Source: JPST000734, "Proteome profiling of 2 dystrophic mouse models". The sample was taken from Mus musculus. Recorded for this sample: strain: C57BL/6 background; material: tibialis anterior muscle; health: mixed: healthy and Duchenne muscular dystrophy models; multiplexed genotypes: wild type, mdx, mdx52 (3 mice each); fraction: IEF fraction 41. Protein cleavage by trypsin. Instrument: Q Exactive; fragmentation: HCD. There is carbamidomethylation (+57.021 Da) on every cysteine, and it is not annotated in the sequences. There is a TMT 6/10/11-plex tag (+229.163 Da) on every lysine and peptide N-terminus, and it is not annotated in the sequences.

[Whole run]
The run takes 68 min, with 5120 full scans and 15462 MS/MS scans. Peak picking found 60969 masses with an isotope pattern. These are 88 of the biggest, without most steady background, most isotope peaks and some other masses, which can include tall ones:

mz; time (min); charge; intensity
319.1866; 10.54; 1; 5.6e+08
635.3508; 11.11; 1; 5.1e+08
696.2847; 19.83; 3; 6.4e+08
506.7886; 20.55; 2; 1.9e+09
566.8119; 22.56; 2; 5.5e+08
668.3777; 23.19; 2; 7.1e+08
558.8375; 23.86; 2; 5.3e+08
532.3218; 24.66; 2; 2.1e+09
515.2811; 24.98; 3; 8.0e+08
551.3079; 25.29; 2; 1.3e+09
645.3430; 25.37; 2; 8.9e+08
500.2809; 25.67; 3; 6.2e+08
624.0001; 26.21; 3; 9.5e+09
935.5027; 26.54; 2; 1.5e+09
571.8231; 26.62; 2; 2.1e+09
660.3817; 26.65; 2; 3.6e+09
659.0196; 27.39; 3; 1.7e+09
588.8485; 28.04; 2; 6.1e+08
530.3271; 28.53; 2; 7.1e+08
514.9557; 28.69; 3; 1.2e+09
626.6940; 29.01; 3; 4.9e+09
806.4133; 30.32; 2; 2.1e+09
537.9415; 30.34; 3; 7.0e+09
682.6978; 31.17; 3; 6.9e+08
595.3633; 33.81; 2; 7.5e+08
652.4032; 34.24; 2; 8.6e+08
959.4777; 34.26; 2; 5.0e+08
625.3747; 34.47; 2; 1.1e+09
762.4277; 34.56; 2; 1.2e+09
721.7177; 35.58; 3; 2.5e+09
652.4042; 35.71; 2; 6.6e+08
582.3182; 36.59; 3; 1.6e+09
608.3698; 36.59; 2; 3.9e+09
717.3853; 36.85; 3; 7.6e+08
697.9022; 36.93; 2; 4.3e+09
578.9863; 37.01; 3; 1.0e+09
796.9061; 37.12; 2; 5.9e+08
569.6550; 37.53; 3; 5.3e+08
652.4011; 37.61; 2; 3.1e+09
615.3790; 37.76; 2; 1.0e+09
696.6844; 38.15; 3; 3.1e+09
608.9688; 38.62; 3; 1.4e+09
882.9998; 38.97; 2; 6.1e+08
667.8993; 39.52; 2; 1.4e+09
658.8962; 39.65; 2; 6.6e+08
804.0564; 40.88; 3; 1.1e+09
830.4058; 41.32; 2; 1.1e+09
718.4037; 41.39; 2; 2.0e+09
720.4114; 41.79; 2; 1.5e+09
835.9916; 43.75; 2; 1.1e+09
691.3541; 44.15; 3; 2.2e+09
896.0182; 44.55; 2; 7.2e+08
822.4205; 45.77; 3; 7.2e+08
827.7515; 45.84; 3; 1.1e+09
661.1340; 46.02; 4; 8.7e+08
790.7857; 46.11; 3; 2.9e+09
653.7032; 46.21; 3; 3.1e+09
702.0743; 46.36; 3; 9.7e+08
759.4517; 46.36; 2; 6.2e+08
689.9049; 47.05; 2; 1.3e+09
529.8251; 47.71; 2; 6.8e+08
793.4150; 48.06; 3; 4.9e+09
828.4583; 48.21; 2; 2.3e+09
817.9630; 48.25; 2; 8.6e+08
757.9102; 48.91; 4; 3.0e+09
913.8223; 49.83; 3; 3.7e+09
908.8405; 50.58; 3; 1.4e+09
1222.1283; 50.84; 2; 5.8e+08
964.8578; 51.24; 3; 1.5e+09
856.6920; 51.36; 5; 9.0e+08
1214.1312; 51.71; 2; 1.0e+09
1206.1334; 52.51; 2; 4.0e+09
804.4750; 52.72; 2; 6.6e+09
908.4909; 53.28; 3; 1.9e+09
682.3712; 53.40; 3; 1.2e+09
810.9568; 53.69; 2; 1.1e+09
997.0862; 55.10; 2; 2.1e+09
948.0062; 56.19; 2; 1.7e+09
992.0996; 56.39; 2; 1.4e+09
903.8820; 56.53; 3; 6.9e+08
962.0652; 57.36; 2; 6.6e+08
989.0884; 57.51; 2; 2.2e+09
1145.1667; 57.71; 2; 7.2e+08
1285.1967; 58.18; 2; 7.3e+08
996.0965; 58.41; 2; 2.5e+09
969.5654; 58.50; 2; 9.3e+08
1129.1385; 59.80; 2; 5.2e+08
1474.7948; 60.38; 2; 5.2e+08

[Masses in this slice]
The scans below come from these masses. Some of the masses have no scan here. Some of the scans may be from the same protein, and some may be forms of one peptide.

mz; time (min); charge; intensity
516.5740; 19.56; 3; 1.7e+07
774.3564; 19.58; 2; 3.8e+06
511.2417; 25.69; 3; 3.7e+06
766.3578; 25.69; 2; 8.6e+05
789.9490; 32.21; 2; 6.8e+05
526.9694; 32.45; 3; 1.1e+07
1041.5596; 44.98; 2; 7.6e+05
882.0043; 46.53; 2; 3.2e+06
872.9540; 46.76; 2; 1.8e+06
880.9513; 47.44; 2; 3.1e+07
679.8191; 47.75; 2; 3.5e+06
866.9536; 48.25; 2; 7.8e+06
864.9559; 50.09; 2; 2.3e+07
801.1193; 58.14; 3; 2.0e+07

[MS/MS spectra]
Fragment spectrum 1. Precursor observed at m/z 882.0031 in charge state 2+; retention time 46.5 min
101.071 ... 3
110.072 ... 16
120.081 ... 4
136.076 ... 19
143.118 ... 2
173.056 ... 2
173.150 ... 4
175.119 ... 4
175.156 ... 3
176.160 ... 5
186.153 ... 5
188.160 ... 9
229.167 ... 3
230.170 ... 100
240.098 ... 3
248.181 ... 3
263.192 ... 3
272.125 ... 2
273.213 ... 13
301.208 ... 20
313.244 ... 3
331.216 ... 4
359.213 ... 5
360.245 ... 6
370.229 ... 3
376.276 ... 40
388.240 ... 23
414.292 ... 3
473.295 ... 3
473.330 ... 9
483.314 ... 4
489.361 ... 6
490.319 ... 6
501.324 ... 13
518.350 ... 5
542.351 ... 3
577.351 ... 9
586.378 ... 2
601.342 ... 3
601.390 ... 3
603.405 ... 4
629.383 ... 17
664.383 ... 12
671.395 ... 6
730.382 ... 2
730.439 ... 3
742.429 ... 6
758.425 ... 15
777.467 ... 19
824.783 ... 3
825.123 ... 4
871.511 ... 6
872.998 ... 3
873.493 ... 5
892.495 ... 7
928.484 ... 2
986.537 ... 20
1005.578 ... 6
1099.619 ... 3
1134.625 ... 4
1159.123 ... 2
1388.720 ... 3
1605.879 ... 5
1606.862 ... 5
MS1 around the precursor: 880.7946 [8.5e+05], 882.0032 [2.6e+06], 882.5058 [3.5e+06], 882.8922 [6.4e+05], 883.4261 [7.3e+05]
Candidate peptides:
1. ASLQELDLSSNK (high, 99%)
Protein: Ribonuclease inhibitor (Rnh1, Q91VI7)
Marked peaks:
m/z 101.071: imm. Q
m/z 230.170: intact tag
m/z 273.213: a1
m/z 301.208: b1
m/z 360.245: a2
m/z 370.229: b2-H2O
m/z 376.276: y1
m/z 388.240: b2
m/z 473.295: y2-NH3
m/z 473.330: a3
m/z 483.314: b3-H2O
m/z 490.319: y2
m/z 501.324: b3
m/z 577.351: y3
m/z 601.390: a4
m/z 629.383: b4
m/z 664.383: y4
m/z 758.425: b5
m/z 777.467: y5
m/z 871.511: b6
m/z 872.998: p-H2O²⁺
m/z 873.493: p-NH3²⁺
m/z 892.495: y6
m/z 986.537: b7
m/z 1005.578: y7
m/z 1099.619: b8
m/z 1134.625: y8

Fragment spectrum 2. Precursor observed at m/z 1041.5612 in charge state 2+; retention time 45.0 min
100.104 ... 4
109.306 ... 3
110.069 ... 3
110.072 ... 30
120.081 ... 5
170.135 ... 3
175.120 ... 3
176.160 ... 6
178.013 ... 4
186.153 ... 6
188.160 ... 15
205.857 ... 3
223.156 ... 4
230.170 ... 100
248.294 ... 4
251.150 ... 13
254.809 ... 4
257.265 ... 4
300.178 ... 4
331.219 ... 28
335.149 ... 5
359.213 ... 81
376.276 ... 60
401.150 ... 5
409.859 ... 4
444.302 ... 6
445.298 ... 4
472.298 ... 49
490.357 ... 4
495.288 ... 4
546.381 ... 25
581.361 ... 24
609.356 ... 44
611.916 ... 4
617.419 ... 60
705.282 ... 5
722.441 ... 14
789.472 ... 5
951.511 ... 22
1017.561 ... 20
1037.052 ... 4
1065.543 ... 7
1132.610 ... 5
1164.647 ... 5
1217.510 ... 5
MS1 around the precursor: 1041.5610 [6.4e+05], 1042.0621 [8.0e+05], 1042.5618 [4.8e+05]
Candidate peptides:
1. ELHLNDNPMGDAGLK (high, 99%)
Protein: Ribonuclease inhibitor (Rnh1, Q91VI7)
Marked peaks:
m/z 110.072: imm. H
m/z 223.156: internal LH-CO
m/z 230.170: intact tag
m/z 251.150: internal LH
m/z 331.219: a1
m/z 359.213: b1
m/z 376.276: y1
m/z 401.150: internal PMGD
m/z 444.302: a2
m/z 472.298: b2
m/z 546.381: y3
m/z 581.361: a3
m/z 609.356: b3
m/z 617.419: y4
m/z 722.441: b4
m/z 789.472: y6
m/z 951.511: b6
m/z 1017.561: y8

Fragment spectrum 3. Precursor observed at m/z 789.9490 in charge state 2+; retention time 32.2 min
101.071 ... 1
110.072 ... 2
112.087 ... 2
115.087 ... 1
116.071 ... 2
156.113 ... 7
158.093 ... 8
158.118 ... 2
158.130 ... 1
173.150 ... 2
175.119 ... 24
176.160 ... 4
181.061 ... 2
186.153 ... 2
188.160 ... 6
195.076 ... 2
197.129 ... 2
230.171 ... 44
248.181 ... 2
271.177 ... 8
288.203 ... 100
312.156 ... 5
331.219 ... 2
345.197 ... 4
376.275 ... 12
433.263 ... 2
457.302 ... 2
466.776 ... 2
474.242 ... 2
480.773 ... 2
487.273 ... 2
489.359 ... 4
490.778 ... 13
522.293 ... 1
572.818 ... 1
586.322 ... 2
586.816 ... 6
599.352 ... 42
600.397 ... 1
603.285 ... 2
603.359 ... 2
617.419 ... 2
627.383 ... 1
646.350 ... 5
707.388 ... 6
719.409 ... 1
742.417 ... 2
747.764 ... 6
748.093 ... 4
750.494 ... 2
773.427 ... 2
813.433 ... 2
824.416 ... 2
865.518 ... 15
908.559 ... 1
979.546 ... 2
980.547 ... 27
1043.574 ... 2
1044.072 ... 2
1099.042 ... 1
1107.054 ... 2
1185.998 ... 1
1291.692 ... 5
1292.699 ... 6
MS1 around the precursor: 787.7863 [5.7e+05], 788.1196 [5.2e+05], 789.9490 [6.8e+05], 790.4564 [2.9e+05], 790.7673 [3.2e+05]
Candidate peptides:
1. YKDDPVDLR (fairly high, 95%)
Protein: Thyroid hormone receptor-associated protein 3 (Thrap3, Q569Z6)
Marked peaks:
m/z 112.087: imm. R-NH3
m/z 158.093: y1-NH3
m/z 175.119: y1
m/z 197.129: internal PV
m/z 230.171: intact tag
m/z 271.177: y2-NH3
m/z 288.203: y2
m/z 312.156: internal DPV
m/z 490.778: b4²⁺
m/z 599.352: y5
m/z 646.350: b7²⁺
m/z 750.494: b2
m/z 865.518: b3
m/z 980.547: b4
m/z 1291.692: b7
m/z 1292.699: b7 isotope

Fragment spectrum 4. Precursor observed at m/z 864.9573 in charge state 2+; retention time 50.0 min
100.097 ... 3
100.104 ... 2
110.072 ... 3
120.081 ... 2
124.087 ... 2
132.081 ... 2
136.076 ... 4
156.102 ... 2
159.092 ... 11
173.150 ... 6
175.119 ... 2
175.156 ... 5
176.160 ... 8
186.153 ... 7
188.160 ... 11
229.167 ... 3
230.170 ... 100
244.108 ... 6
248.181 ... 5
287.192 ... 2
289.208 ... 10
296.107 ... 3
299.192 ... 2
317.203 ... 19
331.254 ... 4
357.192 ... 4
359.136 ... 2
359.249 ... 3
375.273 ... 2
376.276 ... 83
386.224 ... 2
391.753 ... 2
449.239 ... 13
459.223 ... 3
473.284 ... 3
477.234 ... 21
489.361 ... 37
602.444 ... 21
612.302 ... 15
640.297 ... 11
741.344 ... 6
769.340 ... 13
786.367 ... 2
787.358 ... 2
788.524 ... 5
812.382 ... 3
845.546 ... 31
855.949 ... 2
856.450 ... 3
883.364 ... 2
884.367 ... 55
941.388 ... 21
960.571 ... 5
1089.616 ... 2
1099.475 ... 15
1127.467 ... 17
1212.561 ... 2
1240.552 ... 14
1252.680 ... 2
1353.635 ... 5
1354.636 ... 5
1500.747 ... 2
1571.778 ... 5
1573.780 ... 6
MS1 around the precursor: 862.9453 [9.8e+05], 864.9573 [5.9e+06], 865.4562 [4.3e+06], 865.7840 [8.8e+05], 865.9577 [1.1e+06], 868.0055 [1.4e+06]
Candidate peptides:
1. SCYEDGWLIK (high, 99%)
Protein: Glycine cleavage system H protein, mitochondrial (Gcsh, Q91WK5)
Marked peaks:
m/z 136.076: imm. Y
m/z 159.092: imm. W
m/z 230.170: intact tag
m/z 244.108: internal GW
m/z 289.208: a1
m/z 317.203: b1
m/z 357.192: internal GWL
m/z 359.136: internal DGW
m/z 359.249: y1-NH3
m/z 376.276: y1
m/z 449.239: a2
m/z 459.223: b2-H2O
m/z 477.234: b2
m/z 489.361: y2
m/z 602.444: y3
m/z 612.302: a3
m/z 640.297: b3
m/z 741.344: a4
m/z 769.340: b4
m/z 788.524: y4
m/z 845.546: y5
m/z 855.949: p-H2O²⁺
m/z 856.450: p-NH3²⁺
m/z 884.367: b5
m/z 941.388: b6
m/z 960.571: y6
m/z 1089.616: y7
m/z 1099.475: a7
m/z 1127.467: b7
m/z 1212.561: a8
m/z 1240.552: b8
m/z 1252.680: y8
m/z 1353.635: b9
m/z 1354.636: b9 isotope

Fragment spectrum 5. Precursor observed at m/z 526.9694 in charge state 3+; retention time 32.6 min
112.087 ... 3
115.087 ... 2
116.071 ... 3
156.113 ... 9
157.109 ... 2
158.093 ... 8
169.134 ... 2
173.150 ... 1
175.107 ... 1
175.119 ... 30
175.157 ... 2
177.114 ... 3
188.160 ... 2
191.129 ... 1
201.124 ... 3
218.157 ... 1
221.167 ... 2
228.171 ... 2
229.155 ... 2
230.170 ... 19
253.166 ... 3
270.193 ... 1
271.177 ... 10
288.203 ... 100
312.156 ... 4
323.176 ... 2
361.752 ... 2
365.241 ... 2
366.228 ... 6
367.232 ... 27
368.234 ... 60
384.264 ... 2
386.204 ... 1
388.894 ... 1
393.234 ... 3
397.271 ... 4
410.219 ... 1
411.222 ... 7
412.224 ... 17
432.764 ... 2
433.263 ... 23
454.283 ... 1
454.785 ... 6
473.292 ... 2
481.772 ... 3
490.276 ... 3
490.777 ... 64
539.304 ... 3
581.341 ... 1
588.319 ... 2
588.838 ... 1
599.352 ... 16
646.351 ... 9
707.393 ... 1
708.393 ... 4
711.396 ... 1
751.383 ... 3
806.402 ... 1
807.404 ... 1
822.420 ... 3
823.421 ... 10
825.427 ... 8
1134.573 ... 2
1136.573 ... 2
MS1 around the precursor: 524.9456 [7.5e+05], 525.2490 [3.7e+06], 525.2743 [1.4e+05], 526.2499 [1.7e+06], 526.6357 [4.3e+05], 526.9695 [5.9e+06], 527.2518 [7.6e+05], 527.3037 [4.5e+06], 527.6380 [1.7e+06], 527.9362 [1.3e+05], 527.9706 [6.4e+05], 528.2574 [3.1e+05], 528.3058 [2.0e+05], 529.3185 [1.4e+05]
The same neutral mass as scan 3, at another charge and at about the same time. The peaks in common include scan 3's b4²⁺, b7²⁺, y1, y2 and y5.
Candidate peptides:
1. YKDDPVDLR (high, 99%)
Protein: Thyroid hormone receptor-associated protein 3 (Thrap3, Q569Z6)
Marked peaks:
m/z 112.087: imm. R-NH3
m/z 157.109: y1-H2O
m/z 158.093: y1-NH3
m/z 175.119: y1
m/z 230.170: intact tag
m/z 270.193: y2-H2O
m/z 271.177: y2-NH3
m/z 288.203: y2
m/z 312.156: internal DPV
m/z 365.241: a1
m/z 386.204: y3-NH3
m/z 393.234: b1
m/z 433.263: b3²⁺
m/z 473.292: internal KD
m/z 481.772: b4-H2O²⁺
m/z 490.777: b4²⁺
m/z 539.304: b5²⁺
m/z 581.341: y5-H2O
m/z 588.319: internal KDD
m/z 588.838: b6²⁺
m/z 599.352: y5
m/z 646.351: b7²⁺

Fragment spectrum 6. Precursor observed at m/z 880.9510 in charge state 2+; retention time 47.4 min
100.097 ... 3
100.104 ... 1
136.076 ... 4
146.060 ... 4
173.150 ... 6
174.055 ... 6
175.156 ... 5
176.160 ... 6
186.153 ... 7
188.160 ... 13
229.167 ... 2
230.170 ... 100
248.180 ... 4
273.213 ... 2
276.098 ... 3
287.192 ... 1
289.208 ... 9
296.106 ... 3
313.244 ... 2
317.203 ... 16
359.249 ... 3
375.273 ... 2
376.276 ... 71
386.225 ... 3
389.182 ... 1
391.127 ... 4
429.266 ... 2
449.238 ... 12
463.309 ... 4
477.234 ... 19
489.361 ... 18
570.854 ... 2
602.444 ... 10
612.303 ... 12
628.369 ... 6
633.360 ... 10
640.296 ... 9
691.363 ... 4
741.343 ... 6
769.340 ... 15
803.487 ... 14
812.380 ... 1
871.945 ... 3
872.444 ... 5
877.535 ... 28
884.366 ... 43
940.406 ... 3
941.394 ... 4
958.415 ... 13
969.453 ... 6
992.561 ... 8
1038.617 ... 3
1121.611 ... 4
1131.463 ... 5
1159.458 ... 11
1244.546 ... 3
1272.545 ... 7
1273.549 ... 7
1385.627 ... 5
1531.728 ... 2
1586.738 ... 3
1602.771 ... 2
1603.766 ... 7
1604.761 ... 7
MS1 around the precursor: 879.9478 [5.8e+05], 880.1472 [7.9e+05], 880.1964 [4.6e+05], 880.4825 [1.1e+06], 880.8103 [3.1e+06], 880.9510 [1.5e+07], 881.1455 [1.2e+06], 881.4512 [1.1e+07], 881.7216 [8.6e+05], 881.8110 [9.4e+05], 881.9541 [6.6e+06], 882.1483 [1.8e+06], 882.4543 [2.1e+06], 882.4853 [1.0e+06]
Relative to scan 4, the neutral mass is about 31.99 Da heavier. Recurring here: that scan's b2, b3, b4, b5, b6, y1, y2 and y3. Moved by the same mass: that scan's b7 to 1159.458, b8 to 1272.545, b9 to 1385.627, y5 to 877.535, y6 to 992.561.
Candidate peptides:
1. SCYEDGW(diox)LIK (fairly high, 90%)
Protein: Glycine cleavage system H protein, mitochondrial (Gcsh, Q91WK5)
Marked peaks:
m/z 136.076: imm. Y
m/z 230.170: intact tag
m/z 276.098: internal GW(diox)
m/z 289.208: a1
m/z 317.203: b1
m/z 359.249: y1-NH3
m/z 376.276: y1
m/z 389.182: internal GW(diox)L
m/z 391.127: internal DGW(diox)
m/z 449.238: a2
m/z 477.234: b2
m/z 489.361: y2
m/z 602.444: y3
m/z 612.303: a3
m/z 640.296: b3
m/z 741.343: a4
m/z 769.340: b4
m/z 803.487: y4-NH3
m/z 871.945: p-H2O²⁺
m/z 872.444: p-NH3²⁺
m/z 877.535: y5
m/z 884.366: b5
m/z 941.394: b6
m/z 992.561: y6
m/z 1121.611: y7
m/z 1131.463: a7
m/z 1159.458: b7
m/z 1244.546: a8
m/z 1272.545: b8
m/z 1273.549: b8 isotope
m/z 1385.627: b9

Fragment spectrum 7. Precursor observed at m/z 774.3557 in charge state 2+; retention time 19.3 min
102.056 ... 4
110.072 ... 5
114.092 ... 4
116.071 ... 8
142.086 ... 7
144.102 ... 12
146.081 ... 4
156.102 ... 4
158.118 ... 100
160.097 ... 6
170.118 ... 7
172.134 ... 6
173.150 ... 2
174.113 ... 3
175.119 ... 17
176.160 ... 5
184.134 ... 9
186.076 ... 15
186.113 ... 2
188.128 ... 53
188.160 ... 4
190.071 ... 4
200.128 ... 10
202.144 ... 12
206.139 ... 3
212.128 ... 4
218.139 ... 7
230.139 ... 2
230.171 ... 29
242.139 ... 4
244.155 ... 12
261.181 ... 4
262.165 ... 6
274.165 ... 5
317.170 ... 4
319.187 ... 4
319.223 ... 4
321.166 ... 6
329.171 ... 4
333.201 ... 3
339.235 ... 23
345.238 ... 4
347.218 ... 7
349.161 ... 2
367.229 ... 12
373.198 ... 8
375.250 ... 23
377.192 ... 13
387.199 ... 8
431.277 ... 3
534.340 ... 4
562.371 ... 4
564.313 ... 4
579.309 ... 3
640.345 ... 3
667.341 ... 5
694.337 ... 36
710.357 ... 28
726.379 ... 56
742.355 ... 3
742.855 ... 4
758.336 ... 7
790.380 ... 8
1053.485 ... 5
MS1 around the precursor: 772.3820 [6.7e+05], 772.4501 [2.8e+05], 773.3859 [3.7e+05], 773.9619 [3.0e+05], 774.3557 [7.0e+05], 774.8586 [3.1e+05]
Candidate peptides:
1. HM(ox)EDPLEM(ox)ER (fairly high, 90%)
Protein: Cytoglobin (Cygb, Q9CX80)
Marked peaks:
m/z 102.056: imm. E
m/z 110.072: imm. H
m/z 175.119: y1
m/z 230.171: intact tag
m/z 339.235: a1
m/z 367.229: b1
m/z 387.199: y3-CH4SO
m/z 579.309: b3-CH4SO
m/z 694.337: b4-CH4SO
m/z 726.379: y6-CH4SO
m/z 742.355: p-CH4SO²⁺
m/z 742.855: p-CH4SO²⁺ isotope
m/z 758.336: b4
m/z 790.380: y6

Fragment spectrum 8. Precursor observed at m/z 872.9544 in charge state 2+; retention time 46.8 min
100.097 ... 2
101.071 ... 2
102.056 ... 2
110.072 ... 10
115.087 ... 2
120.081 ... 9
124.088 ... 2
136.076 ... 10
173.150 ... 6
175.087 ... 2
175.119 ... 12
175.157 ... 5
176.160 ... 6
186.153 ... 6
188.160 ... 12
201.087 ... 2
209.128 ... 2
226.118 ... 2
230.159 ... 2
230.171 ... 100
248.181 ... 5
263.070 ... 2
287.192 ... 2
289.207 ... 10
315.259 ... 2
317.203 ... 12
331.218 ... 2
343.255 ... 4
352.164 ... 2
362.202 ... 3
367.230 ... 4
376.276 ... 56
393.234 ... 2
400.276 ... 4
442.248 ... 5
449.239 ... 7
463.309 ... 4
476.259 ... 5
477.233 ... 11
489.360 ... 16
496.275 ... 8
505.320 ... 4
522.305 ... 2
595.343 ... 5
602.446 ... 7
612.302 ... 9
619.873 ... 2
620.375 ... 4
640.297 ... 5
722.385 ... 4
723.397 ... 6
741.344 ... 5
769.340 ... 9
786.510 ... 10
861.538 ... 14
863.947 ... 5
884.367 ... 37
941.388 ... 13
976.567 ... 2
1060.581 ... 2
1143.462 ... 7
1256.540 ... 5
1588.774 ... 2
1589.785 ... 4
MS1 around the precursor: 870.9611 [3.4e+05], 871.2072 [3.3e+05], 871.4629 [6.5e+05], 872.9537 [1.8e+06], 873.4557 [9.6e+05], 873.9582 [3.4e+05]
Against scan 4, the neutral mass is about 15.99 Da heavier. Recurring here: that scan's b2, b3, b4, b5, b6, y1, y2 and y3. Shifted by that mass: scan 4's b7 to 1143.462, b8 to 1256.540, y5 to 861.538, y6 to 976.567.
Candidate peptides:
1. SCYEDGW(ox)LIK (fairly high, 90%)
Protein: Glycine cleavage system H protein, mitochondrial (Gcsh, Q91WK5)
Marked peaks:
m/z 102.056: imm. E
m/z 136.076: imm. Y
m/z 230.171: intact tag
m/z 289.207: a1
m/z 317.203: b1
m/z 376.276: y1
m/z 449.239: a2
m/z 477.233: b2
m/z 489.360: y2
m/z 602.446: y3
m/z 612.302: a3
m/z 640.297: b3
m/z 741.344: a4
m/z 769.340: b4
m/z 786.510: y4-H2O
m/z 861.538: y5
m/z 863.947: p-H2O²⁺
m/z 884.367: b5
m/z 941.388: b6
m/z 976.567: y6
m/z 1143.462: b7
m/z 1256.540: b8

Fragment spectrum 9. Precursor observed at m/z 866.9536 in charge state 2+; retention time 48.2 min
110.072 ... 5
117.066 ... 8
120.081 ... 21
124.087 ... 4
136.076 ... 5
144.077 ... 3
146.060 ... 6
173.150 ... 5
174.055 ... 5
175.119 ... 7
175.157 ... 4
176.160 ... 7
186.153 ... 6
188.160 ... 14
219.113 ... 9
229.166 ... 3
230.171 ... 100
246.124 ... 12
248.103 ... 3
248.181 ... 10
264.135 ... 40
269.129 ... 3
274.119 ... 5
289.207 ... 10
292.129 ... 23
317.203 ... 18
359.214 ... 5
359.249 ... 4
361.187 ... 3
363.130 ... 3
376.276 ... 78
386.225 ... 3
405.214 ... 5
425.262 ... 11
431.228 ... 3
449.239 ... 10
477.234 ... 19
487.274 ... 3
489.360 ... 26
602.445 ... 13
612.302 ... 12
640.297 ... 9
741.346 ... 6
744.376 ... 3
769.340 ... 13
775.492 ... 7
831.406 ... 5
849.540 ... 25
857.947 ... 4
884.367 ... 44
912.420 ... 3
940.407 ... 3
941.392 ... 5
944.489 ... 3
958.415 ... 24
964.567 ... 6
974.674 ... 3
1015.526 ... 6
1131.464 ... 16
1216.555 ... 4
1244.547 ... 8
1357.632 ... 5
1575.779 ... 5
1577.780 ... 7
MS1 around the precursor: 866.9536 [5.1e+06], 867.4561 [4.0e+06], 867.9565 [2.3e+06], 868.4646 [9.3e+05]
Relative to scan 4, this peptide measures about 3.99 Da heavier. Shared peaks include that scan's b2, b3, b4, b5, b6, y1, y2 and y3. Moved by the same mass: that scan's b7 to 1131.464, b8 to 1244.547, b9 to 1357.632, y5 to 849.540, y6 to 964.567.
Candidate peptides:
1. SCYEDGW(kyn)LIK (fairly high, 90%)
Protein: Glycine cleavage system H protein, mitochondrial (Gcsh, Q91WK5)
Marked peaks:
m/z 136.076: imm. Y
m/z 230.171: intact tag
m/z 248.103: internal GW(kyn)
m/z 289.207: a1
m/z 317.203: b1
m/z 359.249: y1-NH3
m/z 361.187: internal GW(kyn)L
m/z 363.130: internal DGW(kyn)
m/z 376.276: y1
m/z 449.239: a2
m/z 477.234: b2
m/z 489.360: y2
m/z 602.445: y3
m/z 612.302: a3
m/z 640.297: b3
m/z 741.346: a4
m/z 769.340: b4
m/z 775.492: y4-NH3
m/z 849.540: y5
m/z 857.947: p-H2O²⁺
m/z 884.367: b5
m/z 941.392: b6
m/z 964.567: y6
m/z 1131.464: b7
m/z 1216.555: a8
m/z 1244.547: b8
m/z 1357.632: b9

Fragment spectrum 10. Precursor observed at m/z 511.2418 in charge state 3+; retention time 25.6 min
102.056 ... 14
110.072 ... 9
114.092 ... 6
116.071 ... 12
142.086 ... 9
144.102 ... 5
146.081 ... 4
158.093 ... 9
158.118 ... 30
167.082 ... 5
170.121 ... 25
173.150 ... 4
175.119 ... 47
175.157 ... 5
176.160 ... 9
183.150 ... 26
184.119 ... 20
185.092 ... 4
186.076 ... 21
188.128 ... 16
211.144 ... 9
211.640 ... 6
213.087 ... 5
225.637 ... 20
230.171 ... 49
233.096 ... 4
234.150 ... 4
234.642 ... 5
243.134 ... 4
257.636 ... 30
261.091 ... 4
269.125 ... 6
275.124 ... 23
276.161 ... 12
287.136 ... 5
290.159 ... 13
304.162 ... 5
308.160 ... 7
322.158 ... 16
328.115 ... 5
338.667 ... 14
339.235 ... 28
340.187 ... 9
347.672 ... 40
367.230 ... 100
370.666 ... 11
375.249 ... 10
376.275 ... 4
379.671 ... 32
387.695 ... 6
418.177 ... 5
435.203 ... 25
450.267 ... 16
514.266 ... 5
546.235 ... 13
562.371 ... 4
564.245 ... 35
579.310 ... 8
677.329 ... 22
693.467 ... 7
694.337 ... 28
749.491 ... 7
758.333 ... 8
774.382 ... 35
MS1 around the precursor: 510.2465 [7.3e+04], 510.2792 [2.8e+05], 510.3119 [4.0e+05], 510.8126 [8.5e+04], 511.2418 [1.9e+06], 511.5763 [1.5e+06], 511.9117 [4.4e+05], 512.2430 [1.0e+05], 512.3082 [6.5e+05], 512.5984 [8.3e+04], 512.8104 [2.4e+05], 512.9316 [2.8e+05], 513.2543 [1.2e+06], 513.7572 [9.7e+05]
Relative to scan 7, the neutral mass is about 15.99 Da lighter. The peaks in common include that scan's b1, b4 and y1. Moved by the same mass: that scan's y6 to 774.382.
Candidate peptides:
1. HM(ox)EDPLEMER (high, 99%)
Protein: Cytoglobin (Cygb, Q9CX80)
Marked peaks:
m/z 102.056: imm. E
m/z 110.072: imm. H
m/z 158.093: y1-NH3
m/z 175.119: y1
m/z 183.150: internal PL-CO
m/z 184.119: b1²⁺
m/z 185.092: internal DP-CO
m/z 211.144: internal PL
m/z 213.087: internal DP
m/z 230.171: intact tag
m/z 233.096: internal EM-CO
m/z 243.134: internal LE
m/z 257.636: b2²⁺
m/z 261.091: internal EM
m/z 287.136: y2-NH3
m/z 304.162: y2
m/z 322.158: b3²⁺
m/z 339.235: a1
m/z 340.187: internal PLE
m/z 367.230: b1
m/z 370.666: b4-H2O²⁺
m/z 379.671: b4²⁺
m/z 387.695: y6²⁺
m/z 418.177: y3-NH3
m/z 435.203: y3
m/z 450.267: b2-CH4SO
m/z 514.266: b2
m/z 546.235: y4-H2O
m/z 564.245: y4
m/z 579.310: b3-CH4SO
m/z 677.329: y5
m/z 694.337: b4-CH4SO
m/z 758.333: b4
m/z 774.382: y6

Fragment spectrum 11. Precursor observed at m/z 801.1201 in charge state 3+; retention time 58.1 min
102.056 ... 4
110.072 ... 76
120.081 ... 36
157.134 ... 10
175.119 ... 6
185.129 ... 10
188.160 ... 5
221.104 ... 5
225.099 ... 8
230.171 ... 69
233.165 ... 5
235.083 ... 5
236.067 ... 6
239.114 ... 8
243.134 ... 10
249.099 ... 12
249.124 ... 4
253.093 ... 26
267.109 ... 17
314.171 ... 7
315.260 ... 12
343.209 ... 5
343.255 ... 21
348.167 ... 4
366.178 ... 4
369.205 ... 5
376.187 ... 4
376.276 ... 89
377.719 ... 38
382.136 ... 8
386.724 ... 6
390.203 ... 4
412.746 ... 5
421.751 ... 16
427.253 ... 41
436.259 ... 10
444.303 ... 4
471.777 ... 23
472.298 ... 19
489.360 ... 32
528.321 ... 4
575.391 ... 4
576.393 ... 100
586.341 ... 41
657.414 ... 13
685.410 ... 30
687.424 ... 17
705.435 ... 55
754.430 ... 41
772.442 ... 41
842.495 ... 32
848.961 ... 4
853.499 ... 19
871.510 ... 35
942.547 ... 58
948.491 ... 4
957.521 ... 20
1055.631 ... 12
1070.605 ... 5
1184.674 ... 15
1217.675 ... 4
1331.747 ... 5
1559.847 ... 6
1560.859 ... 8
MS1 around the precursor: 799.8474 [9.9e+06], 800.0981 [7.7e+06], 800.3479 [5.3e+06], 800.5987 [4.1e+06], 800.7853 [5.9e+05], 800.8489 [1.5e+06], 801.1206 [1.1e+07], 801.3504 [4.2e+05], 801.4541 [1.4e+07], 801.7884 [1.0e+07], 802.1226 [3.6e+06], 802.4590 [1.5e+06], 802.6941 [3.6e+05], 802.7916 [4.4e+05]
Candidate peptides:
1. LENVSVALEFLDHESIK (high, 99%)
Protein: Filamin-B (Flnb, Q80X90)
Marked peaks:
m/z 102.056: imm. E
m/z 110.072: imm. H
m/z 120.081: imm. F
m/z 157.134: internal AL-CO
m/z 185.129: internal AL
m/z 225.099: internal DH-CO
m/z 230.171: intact tag
m/z 239.114: internal HE-CO
m/z 243.134: internal LE
m/z 249.099: internal HE-H2O
m/z 253.093: internal DH
m/z 267.109: internal HE
m/z 314.171: internal ALE
m/z 315.260: a1
m/z 343.255: b1
m/z 366.178: internal LDH
m/z 376.187: internal FLD
m/z 376.276: y1
m/z 382.136: internal DHE
m/z 390.203: internal LEF
m/z 412.746: y5-H2O²⁺
m/z 421.751: y5²⁺
m/z 444.303: a2
m/z 472.298: b2
m/z 489.360: y2
m/z 576.393: y3
m/z 586.341: b3
m/z 657.414: a4
m/z 685.410: b4
m/z 687.424: y4-H2O
m/z 705.435: y4
m/z 754.430: b5-H2O
m/z 772.442: b5
m/z 842.495: y5
m/z 848.961: b13²⁺
m/z 853.499: b6-H2O
m/z 871.510: b6
m/z 942.547: b7
m/z 948.491: b15-NH3²⁺
m/z 957.521: y6
m/z 1055.631: b8
m/z 1070.605: y7
m/z 1184.674: b9
m/z 1217.675: y8
m/z 1331.747: b10
m/z 1559.847: b12
m/z 1560.859: b12 isotope

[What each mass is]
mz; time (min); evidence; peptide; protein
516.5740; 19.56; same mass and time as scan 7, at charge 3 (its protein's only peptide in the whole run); HM(ox)EDPLEM(ox)ER; Cygb (rests on one peptide)
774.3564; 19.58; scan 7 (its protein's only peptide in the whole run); HM(ox)EDPLEM(ox)ER; Cygb (rests on one peptide)
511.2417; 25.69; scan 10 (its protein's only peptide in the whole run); HM(ox)EDPLEMER; Cygb (rests on one peptide)
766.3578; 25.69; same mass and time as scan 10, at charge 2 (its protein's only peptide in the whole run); HM(ox)EDPLEMER; Cygb (rests on one peptide)
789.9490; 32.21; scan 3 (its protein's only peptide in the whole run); YKDDPVDLR; Thrap3 (rests on one peptide)
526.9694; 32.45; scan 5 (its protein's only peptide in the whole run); YKDDPVDLR; Thrap3 (rests on one peptide)
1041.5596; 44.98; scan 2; ELHLNDNPMGDAGLK; Rnh1
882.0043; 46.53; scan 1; ASLQELDLSSNK; Rnh1
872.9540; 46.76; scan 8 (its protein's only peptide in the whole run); SCYEDGW(ox)LIK; Gcsh (rests on one peptide)
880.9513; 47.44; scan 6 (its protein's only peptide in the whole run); SCYEDGW(diox)LIK; Gcsh (rests on one peptide)
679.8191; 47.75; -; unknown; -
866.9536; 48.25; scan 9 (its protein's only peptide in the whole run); SCYEDGW(kyn)LIK; Gcsh (rests on one peptide)
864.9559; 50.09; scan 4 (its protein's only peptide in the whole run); SCYEDGWLIK; Gcsh (rests on one peptide)
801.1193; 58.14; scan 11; LENVSVALEFLDHESIK; Flnb

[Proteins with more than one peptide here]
- Scans 1 and 2: 2 peptides of Ribonuclease inhibitor (Rnh1, Q91VI7). These scans cover residues 112-126 and 222-233 of its 456 residues.